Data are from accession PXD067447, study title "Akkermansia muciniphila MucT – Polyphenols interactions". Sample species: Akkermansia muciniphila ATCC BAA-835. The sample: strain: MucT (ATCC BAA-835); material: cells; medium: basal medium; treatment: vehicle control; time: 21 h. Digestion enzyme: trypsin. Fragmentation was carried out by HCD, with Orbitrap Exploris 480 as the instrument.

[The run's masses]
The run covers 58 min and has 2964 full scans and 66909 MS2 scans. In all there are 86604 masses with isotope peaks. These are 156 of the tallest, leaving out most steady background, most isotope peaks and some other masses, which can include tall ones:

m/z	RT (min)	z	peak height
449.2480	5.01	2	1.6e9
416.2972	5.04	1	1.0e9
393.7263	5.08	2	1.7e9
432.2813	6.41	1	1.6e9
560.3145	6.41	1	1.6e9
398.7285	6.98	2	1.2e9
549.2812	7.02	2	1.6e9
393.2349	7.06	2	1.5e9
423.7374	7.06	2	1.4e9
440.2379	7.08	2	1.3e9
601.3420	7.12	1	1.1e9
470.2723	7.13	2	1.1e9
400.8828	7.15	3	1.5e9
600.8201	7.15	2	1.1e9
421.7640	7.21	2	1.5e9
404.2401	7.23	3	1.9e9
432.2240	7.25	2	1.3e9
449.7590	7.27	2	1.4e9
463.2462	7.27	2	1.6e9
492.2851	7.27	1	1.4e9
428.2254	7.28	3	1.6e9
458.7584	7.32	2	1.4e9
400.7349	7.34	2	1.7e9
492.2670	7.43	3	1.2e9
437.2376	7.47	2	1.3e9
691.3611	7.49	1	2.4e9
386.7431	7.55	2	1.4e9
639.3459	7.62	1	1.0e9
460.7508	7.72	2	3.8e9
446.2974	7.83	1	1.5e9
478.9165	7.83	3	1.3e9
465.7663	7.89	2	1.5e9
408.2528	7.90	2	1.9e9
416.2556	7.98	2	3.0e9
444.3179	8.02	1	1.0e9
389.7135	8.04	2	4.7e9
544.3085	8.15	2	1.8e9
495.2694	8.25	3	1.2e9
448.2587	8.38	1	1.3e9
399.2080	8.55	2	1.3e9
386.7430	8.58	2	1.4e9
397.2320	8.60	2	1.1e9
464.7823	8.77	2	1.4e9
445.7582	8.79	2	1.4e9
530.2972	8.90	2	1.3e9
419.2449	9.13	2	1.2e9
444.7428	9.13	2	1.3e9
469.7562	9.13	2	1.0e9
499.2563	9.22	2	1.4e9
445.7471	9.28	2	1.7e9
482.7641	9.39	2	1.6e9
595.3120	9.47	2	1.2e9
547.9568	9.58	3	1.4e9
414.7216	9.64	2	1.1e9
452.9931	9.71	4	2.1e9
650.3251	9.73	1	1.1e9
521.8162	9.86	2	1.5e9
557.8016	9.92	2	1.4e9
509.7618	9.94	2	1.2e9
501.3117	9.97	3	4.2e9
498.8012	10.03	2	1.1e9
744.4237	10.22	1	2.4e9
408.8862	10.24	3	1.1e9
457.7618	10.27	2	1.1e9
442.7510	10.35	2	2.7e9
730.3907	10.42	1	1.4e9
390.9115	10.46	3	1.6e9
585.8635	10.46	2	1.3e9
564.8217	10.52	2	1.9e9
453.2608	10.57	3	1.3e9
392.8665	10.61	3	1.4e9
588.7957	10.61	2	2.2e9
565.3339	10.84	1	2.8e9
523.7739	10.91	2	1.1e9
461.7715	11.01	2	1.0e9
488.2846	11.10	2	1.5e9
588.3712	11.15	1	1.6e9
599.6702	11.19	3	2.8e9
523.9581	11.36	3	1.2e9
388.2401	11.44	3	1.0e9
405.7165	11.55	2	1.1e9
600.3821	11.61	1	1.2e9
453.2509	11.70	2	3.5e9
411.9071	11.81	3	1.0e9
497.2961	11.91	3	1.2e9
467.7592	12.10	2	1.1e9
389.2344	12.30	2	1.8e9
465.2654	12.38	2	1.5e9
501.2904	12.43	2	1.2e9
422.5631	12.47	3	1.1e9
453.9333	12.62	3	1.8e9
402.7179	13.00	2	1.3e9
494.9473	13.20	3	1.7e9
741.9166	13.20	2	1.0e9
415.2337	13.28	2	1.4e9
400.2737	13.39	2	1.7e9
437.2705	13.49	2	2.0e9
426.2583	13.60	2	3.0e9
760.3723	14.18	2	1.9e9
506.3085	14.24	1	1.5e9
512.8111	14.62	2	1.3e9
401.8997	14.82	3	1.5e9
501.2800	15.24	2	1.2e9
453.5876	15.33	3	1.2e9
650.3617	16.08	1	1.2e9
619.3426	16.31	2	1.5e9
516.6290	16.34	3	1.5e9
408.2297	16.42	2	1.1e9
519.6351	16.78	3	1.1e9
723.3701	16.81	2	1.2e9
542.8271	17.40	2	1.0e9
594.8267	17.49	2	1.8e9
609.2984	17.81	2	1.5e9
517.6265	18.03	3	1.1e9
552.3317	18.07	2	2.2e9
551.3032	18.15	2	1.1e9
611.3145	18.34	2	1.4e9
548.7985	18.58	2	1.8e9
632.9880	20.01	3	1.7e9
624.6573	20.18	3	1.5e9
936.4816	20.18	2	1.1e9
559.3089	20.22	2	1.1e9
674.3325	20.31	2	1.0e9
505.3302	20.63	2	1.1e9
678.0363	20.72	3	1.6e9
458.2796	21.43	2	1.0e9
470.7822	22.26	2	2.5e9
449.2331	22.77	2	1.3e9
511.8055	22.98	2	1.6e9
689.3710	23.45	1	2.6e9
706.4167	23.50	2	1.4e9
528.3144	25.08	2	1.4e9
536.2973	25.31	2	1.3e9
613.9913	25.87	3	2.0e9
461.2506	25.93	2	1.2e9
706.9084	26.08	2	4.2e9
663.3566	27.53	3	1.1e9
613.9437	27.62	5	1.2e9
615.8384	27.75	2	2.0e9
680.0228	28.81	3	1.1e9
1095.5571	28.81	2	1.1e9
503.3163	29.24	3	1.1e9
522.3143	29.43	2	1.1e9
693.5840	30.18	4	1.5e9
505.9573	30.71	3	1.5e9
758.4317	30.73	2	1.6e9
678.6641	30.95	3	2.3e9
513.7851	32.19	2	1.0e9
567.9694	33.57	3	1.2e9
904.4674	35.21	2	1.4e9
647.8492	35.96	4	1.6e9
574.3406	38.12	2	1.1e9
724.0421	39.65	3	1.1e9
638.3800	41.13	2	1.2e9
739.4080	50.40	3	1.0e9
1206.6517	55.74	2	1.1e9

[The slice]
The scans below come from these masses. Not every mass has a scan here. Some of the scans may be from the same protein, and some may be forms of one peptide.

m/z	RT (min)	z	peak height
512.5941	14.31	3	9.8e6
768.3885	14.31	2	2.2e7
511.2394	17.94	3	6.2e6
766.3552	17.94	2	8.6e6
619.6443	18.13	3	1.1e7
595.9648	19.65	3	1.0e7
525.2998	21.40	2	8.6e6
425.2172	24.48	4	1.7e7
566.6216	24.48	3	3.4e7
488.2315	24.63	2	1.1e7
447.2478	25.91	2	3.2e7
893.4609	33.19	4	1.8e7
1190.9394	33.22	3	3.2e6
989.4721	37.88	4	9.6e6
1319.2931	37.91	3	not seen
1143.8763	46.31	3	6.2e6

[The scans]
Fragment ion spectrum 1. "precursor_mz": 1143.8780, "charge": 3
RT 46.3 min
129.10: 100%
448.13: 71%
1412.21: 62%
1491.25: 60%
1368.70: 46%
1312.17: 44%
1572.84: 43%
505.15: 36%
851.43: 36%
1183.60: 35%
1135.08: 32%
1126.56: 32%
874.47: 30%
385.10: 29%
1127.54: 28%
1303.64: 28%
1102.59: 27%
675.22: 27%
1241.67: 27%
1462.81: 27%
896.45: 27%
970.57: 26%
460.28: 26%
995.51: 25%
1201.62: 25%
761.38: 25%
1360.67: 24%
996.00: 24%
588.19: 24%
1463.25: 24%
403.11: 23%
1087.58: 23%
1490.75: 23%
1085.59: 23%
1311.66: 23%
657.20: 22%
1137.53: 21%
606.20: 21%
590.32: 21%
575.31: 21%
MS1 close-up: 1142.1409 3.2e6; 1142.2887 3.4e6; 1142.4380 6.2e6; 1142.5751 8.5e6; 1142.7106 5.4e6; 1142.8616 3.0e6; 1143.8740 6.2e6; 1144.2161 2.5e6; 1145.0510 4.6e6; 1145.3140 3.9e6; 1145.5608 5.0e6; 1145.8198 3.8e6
Peptide: CATACGTSLQELYVDRDLMSANGGVLWDELAK 90%
Protein: Enterotoxin (Amuc_0216, B2UMB0)
Fragment matches: 129.10: y1-H2O+, 460.28: y4+, 575.31: y5+, 761.38: y6+, 874.47: y7+, 1087.58: y10+, 1126.56: y20++, 1201.62: y11+, 1311.66: y23++, 1312.17: y23++ 13C, 1490.75: y14+

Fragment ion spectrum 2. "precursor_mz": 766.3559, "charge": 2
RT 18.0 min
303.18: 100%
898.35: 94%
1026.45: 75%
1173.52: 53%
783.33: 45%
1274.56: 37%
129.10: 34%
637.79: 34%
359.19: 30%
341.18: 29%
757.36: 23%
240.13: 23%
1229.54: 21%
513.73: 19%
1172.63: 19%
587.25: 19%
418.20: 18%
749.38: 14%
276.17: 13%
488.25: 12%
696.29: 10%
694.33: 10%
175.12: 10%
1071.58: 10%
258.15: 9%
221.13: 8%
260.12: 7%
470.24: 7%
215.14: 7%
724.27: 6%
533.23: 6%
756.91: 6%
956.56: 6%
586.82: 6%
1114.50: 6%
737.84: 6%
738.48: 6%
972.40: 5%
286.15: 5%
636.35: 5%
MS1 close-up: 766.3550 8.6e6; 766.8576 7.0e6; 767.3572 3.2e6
Peptide: GSITFKDSYDDQR 99%
Protein: Enterotoxin (Amuc_0216, B2UMB0)
Fragment matches: 175.12: y1+, 215.14: int. IT, 240.13: b3-H2O+, 258.15: b3+, 276.17: int. FK, 286.15: y2-NH3+, 303.18: y2+, 341.18: b4-H2O+, 359.19: b4+, 418.20: y3+, 488.25: b5-H2O+, 513.73: y8++, 533.23: y4+, 637.79: y10++, 694.33: y11++, 696.29: y5+, 737.84: y12++, 749.38: b7+, 757.36: prec-H2O++, 783.33: y6+, 898.35: y7+, 1026.45: y8+, 1114.50: b10+, 1173.52: y9+, 1229.54: b11+, 1274.56: y10+

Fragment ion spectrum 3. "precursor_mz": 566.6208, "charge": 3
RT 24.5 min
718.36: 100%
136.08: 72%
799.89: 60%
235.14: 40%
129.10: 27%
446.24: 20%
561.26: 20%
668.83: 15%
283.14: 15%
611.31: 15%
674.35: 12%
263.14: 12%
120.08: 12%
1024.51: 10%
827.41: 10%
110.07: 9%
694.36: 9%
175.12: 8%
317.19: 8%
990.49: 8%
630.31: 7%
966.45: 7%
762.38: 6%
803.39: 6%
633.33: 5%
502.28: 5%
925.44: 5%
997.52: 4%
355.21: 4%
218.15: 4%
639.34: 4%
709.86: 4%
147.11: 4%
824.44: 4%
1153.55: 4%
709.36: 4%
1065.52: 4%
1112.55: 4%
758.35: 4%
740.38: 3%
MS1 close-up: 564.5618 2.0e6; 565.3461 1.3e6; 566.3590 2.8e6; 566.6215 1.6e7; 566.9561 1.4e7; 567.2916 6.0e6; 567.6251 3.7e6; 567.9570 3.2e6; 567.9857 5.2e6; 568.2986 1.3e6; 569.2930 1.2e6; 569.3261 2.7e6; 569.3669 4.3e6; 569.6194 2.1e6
Peptide: YFKFDGISTHFHAK 99%
Protein: Enterotoxin (Amuc_0216, B2UMB0)
Fragment matches: 110.07: imm. H, 120.08: imm. F, 129.10: y1-H2O+, 136.08: imm. Y, 147.11: y1+, 218.15: y2+, 283.14: a2+, 355.21: y3+, 502.28: y4+, 630.31: y11++, 639.34: y5+, 694.36: y12++, 740.38: y6+, 758.35: b6+, 827.41: y7+, 997.52: y9+, 1112.55: y10+
Probable second peptide in the scan: VYVDRVYEIDEAAR (3+), giving 175.12: y1+, 263.14: b2+, 317.19: y3+, 446.24: y4+, 561.26: y5+, 633.33: b5+, 674.35: y6+, 803.39: y7+, 966.45: y8+, 1024.51: b8+, 1065.52: y9+

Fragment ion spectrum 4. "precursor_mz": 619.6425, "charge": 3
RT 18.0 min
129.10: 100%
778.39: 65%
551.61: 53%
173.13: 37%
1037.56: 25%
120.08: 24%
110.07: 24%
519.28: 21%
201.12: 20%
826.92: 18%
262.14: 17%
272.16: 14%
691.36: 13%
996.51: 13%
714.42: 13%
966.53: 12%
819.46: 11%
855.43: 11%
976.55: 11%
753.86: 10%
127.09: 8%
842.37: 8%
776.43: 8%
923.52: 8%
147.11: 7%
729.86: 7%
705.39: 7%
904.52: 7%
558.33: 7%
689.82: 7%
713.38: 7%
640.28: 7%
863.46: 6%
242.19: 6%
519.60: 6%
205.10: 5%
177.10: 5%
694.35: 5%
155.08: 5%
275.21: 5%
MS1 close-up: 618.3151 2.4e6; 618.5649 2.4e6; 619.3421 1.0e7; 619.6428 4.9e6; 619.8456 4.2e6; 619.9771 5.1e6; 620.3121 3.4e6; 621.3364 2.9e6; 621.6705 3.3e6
Peptide: FGPPAC(+71.04)MPRDPENVKK 65%
Protein: Enterotoxin (Amuc_0216, B2UMB0), if the peptide is right
Fragment matches: 120.08: imm. F, 129.10: y1-H2O+, 147.11: y1+, 177.10: a2+, 205.10: b2+, 275.21: y2+, 551.61: y14+++, 694.35: y11++, 714.42: y6+, 729.86: y12++, 778.39: y13++, 826.92: y14++, 855.43: y15++

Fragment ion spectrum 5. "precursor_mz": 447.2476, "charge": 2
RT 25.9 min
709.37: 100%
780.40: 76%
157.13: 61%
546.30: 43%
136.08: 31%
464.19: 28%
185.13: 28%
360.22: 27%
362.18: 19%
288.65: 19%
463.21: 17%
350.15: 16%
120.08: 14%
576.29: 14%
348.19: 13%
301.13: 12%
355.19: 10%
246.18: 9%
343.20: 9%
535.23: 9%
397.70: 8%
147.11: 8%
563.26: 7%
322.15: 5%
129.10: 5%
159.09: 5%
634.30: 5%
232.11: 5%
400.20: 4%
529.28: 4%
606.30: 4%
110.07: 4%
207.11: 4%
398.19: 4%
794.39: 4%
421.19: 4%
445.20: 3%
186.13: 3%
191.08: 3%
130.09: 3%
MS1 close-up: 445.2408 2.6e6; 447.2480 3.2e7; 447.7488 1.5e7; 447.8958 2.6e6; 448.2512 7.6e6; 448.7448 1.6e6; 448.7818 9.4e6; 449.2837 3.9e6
Peptide: LAYWNVK 99%
Protein: Enterotoxin (Amuc_0216, B2UMB0)
Fragment matches: 129.10: y1-H2O+, 130.09: y1-NH3+, 136.08: imm. Y, 147.11: y1+, 157.13: a2+, 159.09: imm. W, 185.13: b2+, 246.18: y2+, 301.13: int. WN, 322.15: int. YW-CO, 343.20: y3-NH3+, 350.15: int. YW, 355.19: y5++, 360.22: y3+, 400.20: int. WNV, 421.19: int. AYW, 464.19: int. YWN, 529.28: y4-NH3+, 546.30: y4+, 563.26: int. YWNV, 709.37: y5+, 780.40: y6+

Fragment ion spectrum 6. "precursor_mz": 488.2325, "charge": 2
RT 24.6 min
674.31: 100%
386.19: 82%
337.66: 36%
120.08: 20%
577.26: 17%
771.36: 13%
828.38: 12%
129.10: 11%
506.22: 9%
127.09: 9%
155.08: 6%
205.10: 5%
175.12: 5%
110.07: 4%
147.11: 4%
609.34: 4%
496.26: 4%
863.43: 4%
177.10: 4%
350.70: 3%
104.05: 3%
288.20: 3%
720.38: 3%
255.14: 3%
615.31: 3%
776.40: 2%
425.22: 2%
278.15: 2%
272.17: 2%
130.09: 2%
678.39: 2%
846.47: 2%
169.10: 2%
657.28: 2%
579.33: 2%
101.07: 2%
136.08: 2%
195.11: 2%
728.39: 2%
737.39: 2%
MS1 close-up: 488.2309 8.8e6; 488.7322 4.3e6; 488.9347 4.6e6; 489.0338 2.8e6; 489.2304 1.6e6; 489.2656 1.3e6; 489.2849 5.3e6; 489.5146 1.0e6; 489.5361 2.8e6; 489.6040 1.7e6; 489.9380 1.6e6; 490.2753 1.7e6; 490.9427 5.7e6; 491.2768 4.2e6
Peptide: FGPPACMPR 99%
Protein: Enterotoxin (Amuc_0216, B2UMB0)
Fragment matches: 104.05: imm. M, 120.08: imm. F, 127.09: int. GP-CO, 155.08: int. GP, 169.10: int. PA, 175.12: y1+, 177.10: a2+, 195.11: int. PP, 205.10: b2+, 255.14: y2-NH3+, 272.17: y2+, 337.66: y6++, 386.19: y7++, 506.22: y4+, 577.26: y5+, 657.28: y6-NH3+, 674.31: y6+, 771.36: y7+, 828.38: y8+
Probable second peptide in the scan: GKKDGELQLAFMK (3+), giving 147.11: y1+, 278.15: y2+, 425.22: y3+, 496.26: y4+, 609.34: y5+, 615.31: b6+, 728.39: b7+

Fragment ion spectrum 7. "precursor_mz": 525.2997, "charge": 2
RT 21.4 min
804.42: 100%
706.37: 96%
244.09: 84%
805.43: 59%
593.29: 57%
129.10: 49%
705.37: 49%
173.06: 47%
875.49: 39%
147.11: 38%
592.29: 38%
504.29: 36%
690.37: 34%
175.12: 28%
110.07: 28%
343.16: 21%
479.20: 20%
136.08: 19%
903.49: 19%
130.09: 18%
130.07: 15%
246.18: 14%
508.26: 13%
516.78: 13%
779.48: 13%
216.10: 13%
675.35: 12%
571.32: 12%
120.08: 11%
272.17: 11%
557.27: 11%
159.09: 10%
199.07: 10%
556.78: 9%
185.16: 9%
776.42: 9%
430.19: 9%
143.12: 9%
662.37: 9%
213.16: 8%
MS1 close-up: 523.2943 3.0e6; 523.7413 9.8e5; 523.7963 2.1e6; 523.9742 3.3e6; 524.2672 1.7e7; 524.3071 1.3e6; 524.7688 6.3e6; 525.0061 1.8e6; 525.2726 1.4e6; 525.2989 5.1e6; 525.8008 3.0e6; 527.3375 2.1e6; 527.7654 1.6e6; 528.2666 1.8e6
Peptide: RLAYWNVK 99%
Protein: Enterotoxin (Amuc_0216, B2UMB0)
Fragment matches: 129.10: y1-H2O+, 130.09: y1-NH3+, 136.08: imm. Y, 147.11: y1+, 159.09: imm. W, 246.18: y2+, 504.29: b4+, 516.78: prec-NH3++, 690.37: b5+, 776.42: a6+, 804.42: b6+, 875.49: a7+, 903.49: b7+
Probable second peptide in the scan: DGAVLINCSR (2+), giving 173.06: b2+, 175.12: y1+, 244.09: b3+, 343.16: b4+, 479.20: y4+, 592.29: y5+, 705.37: y6+

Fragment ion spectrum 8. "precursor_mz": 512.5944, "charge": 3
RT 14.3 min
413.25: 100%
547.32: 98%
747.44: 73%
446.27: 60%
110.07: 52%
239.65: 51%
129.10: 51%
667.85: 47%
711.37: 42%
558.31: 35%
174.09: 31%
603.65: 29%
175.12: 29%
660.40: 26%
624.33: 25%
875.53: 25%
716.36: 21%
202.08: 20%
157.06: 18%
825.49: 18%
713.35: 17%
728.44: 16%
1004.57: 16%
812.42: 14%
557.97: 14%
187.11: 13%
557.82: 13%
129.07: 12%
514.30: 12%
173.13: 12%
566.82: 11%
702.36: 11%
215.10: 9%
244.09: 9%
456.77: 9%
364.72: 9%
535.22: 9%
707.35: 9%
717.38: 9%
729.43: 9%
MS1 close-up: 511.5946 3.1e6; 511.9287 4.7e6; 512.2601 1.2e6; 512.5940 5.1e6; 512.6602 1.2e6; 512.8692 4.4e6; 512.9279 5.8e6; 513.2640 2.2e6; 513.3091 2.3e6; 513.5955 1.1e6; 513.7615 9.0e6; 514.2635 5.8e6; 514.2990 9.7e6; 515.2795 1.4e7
Peptide: NSSDQEKSLTGTLR 99%
Protein: Enterotoxin (Amuc_0216, B2UMB0)
Fragment matches: 174.09: a2+, 175.12: y1+, 202.08: b2+, 244.09: int. DQ, 446.27: y4+, 547.32: y5+, 557.82: y10-H2O++, 558.31: y10-NH3++, 566.82: y10++, 624.33: y11++, 660.40: y6+, 667.85: y12++, 702.36: y13-H2O++, 711.37: y13++, 729.43: y7-H2O+, 747.44: y7+, 875.53: y8+, 1004.57: y9+

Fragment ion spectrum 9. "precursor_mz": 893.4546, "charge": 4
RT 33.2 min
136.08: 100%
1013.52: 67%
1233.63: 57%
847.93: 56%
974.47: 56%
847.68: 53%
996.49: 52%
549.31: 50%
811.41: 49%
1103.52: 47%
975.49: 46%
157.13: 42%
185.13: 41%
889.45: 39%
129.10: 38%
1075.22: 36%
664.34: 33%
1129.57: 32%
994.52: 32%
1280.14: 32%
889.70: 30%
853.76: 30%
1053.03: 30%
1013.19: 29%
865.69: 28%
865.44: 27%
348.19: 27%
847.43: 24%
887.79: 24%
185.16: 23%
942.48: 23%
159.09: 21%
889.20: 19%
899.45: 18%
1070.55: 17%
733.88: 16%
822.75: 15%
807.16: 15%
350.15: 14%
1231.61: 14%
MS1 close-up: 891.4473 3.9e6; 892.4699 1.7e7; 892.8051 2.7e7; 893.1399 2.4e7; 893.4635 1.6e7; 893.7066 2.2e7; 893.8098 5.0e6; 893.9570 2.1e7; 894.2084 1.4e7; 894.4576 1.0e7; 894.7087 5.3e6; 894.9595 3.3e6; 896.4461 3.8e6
Peptide: LAYWNVKHPDNKIGNFQLSNKEYFDAFVGR 90%
Protein: Enterotoxin (Amuc_0216, B2UMB0)
Fragment matches: 136.08: imm. Y, 157.13: a2+, 159.09: imm. W, 185.13: b2+, 348.19: b3+, 350.15: int. YW, 549.31: y5+, 664.34: y6+, 733.88: b12++, 811.41: y7+, 853.76: y22+++, 889.20: prec-NH3++++, 889.45: prec-NH3++++ 13C, 889.70: prec-NH3++++ 13C2, 899.45: y23+++, 974.47: y8+, 994.52: b8-H2O+, 996.49: y17++, 1013.19: y26+++, 1013.52: b17++, 1053.03: y18++, 1075.22: y27+++, 1103.52: y9+, 1129.57: y28+++, 1231.61: y10+, 1280.14: y22++

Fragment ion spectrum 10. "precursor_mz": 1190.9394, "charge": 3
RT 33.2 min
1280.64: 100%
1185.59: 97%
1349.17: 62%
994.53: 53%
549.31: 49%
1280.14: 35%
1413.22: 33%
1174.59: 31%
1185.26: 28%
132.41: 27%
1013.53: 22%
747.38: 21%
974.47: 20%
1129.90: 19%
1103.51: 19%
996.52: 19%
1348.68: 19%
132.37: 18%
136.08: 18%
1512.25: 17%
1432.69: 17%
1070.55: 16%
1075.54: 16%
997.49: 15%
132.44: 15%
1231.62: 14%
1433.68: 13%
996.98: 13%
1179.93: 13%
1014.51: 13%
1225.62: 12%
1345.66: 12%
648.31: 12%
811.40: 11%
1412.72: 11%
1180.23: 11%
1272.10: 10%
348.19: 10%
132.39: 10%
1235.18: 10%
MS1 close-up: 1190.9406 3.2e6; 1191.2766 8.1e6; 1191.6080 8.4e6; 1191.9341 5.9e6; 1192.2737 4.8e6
The same neutral mass as scan 9, at another charge and at about the same time. Recurring here: scan 9's b3+, b17++, y5+, y7+, y8+, y9+, y10+ and y22++.
Peptide: LAYWNVKHPDNKIGNFQLSNKEYFDAFVGR 90%
Protein: Enterotoxin (Amuc_0216, B2UMB0)
Fragment matches: 136.08: imm. Y, 348.19: b3+, 549.31: y5+, 648.31: b5+, 747.38: b6+, 811.40: y7+, 974.47: y8+, 994.53: b8-H2O+, 1013.53: b17++, 1103.51: y9+, 1185.26: prec-NH3+++, 1185.59: prec-NH3+++ 13C, 1225.62: b21-H2O++, 1231.62: y10+, 1280.14: y22++, 1280.64: y22++ 13C, 1345.66: y11+, 1348.68: y23++, 1412.72: y24++, 1413.22: y24++ 13C, 1432.69: y12+

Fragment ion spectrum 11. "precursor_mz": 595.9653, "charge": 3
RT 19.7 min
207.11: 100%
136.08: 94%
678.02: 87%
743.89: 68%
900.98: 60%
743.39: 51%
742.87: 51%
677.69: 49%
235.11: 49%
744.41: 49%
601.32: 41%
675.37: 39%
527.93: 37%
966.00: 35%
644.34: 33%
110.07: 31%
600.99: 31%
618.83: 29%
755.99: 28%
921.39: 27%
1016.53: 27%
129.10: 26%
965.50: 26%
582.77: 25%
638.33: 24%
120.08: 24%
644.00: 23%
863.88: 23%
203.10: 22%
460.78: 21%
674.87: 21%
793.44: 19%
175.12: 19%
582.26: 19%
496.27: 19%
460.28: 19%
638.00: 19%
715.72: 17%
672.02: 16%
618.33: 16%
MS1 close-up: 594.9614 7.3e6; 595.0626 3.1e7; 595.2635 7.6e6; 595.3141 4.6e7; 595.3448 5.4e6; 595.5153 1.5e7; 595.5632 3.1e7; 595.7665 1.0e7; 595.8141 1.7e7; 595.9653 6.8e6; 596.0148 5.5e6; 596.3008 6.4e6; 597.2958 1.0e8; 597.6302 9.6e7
Peptide: FGPPACMPRDPENVKK 60%
Protein: Enterotoxin (Amuc_0216, B2UMB0), if the peptide is right
Fragment matches: 120.08: imm. F, 129.10: y1-H2O+, 527.93: y14+++, 742.87: y13++

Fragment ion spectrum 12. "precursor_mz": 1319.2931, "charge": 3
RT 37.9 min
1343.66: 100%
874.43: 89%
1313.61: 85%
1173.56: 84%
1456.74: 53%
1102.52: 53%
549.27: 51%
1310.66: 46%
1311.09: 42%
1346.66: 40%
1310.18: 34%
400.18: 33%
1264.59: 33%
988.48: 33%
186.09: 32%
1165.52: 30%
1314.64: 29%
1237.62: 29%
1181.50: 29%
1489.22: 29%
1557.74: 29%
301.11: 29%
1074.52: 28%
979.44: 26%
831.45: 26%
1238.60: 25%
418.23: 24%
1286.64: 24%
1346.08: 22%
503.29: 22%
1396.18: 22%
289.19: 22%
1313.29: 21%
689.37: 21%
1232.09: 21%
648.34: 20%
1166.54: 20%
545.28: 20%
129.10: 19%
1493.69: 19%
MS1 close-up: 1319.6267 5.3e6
Peptide: NADVLDDVHWVGGN(+0.98)PWNKETNEGAVYGWAAWNKNK 45%; or NADVLDDVHWVGGNPWNKETNEGAVYGWAAWNKNK as its M+1 isotope 25%; or NADVLDDVHWVGGNPWNKETN(+0.98)EGAVYGWAAWNKNK 5%; or NADVLDDVHWVGGNPWN(+0.98)KETNEGAVYGWAAWNKNK 5%
Protein: Enterotoxin (Amuc_0216, B2UMB0)
Fragment matches under the best match: 129.10: y1-H2O+, 186.09: b2+, 301.11: b3+, 400.18: b4+, 503.29: y4+, 689.37: y5+, 831.45: y7+, 979.44: b9+, 1165.52: b10+, 1232.09: y21++, 1237.62: y10+, 1264.59: b11+, 1313.29: prec-H2O+++, 1313.61: prec-NH3+++, 1346.66: y24++, 1396.18: y25++, 1489.22: y26++, 1493.69: b14+, 1557.74: y27++

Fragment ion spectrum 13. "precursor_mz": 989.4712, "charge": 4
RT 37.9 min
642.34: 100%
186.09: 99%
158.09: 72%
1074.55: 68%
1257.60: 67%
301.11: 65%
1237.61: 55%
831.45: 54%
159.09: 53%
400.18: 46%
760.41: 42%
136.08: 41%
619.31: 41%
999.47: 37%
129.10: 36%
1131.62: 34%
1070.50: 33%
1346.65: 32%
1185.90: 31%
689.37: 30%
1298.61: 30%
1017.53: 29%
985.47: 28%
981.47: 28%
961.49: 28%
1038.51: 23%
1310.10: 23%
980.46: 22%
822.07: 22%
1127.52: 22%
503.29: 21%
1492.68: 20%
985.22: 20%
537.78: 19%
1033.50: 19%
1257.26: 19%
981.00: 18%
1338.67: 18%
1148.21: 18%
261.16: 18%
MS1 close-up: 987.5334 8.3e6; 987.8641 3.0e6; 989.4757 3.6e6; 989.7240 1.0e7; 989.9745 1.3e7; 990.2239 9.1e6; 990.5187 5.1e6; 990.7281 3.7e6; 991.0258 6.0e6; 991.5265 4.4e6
Peptide: NADVLDDVHWVGGNPWNKETNEGAVYGWAAWNKNK 90%
Protein: Enterotoxin (Amuc_0216, B2UMB0)
Fragment matches: 129.10: y1-H2O+, 136.08: imm. Y, 158.09: a2+, 159.09: imm. W, 186.09: b2+, 261.16: y2+, 301.11: b3+, 400.18: b4+, 503.29: y4+, 537.78: y9++, 619.31: y10++, 689.37: y5+, 760.41: y6+, 831.45: y7+, 985.22: prec-NH3++++, 985.47: prec-NH3++++ 13C, 1017.53: y8+, 1033.50: y18++, 1038.51: y27+++, 1074.55: y9+, 1148.21: y30+++, 1185.90: y31+++, 1237.61: y10+, 1257.26: y33+++, 1257.60: y33+++ 13C, 1310.10: b24++, 1492.68: b14+

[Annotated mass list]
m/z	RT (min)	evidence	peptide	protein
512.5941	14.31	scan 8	NSSDQEKSLTGTLR	Enterotoxin (B2UMB0)
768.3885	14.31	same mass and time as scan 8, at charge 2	NSSDQEKSLTGTLR	Enterotoxin (B2UMB0)
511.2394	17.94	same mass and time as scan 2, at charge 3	GSITFKDSYDDQR	Enterotoxin (B2UMB0)
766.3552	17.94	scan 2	GSITFKDSYDDQR	Enterotoxin (B2UMB0)
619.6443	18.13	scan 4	FGPPAC(+71.04)MPRDPENVKK (uncertain)	Enterotoxin (B2UMB0), if the peptide is right
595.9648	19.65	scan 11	FGPPACMPRDPENVKK (uncertain)	Enterotoxin (B2UMB0), if the peptide is right
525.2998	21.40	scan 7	RLAYWNVK	Enterotoxin (B2UMB0)
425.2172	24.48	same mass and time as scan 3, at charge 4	YFKFDGISTHFHAK	Enterotoxin (B2UMB0)
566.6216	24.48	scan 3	YFKFDGISTHFHAK	Enterotoxin (B2UMB0)
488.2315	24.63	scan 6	FGPPACMPR	Enterotoxin (B2UMB0)
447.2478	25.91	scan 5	LAYWNVK	Enterotoxin (B2UMB0)
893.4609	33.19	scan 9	LAYWNVKHPDNKIGNFQLSNKEYFDAFVGR	Enterotoxin (B2UMB0)
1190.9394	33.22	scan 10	LAYWNVKHPDNKIGNFQLSNKEYFDAFVGR	Enterotoxin (B2UMB0)
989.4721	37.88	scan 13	NADVLDDVHWVGGNPWNKETNEGAVYGWAAWNKNK	Enterotoxin (B2UMB0)
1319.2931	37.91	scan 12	NADVLDDVHWVGGN(+0.98)PWNKETNEGAVYGWAAWNKNK (modification uncertain)	Enterotoxin (B2UMB0)
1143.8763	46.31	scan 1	CATACGTSLQELYVDRDLMSANGGVLWDELAK	Enterotoxin (B2UMB0)

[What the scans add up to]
- Scans 1, 2, 3, 5, 6, 7, 8, 9, 10, 12 and 13: 9 peptides of Enterotoxin (Amuc_0216, B2UMB0). These scans cover residues 522-552, 564-577, 676-684, 695-726, 734-768, 775-788 and 799-811 of its 845 residues. Scans 4 and 11 may belong here too.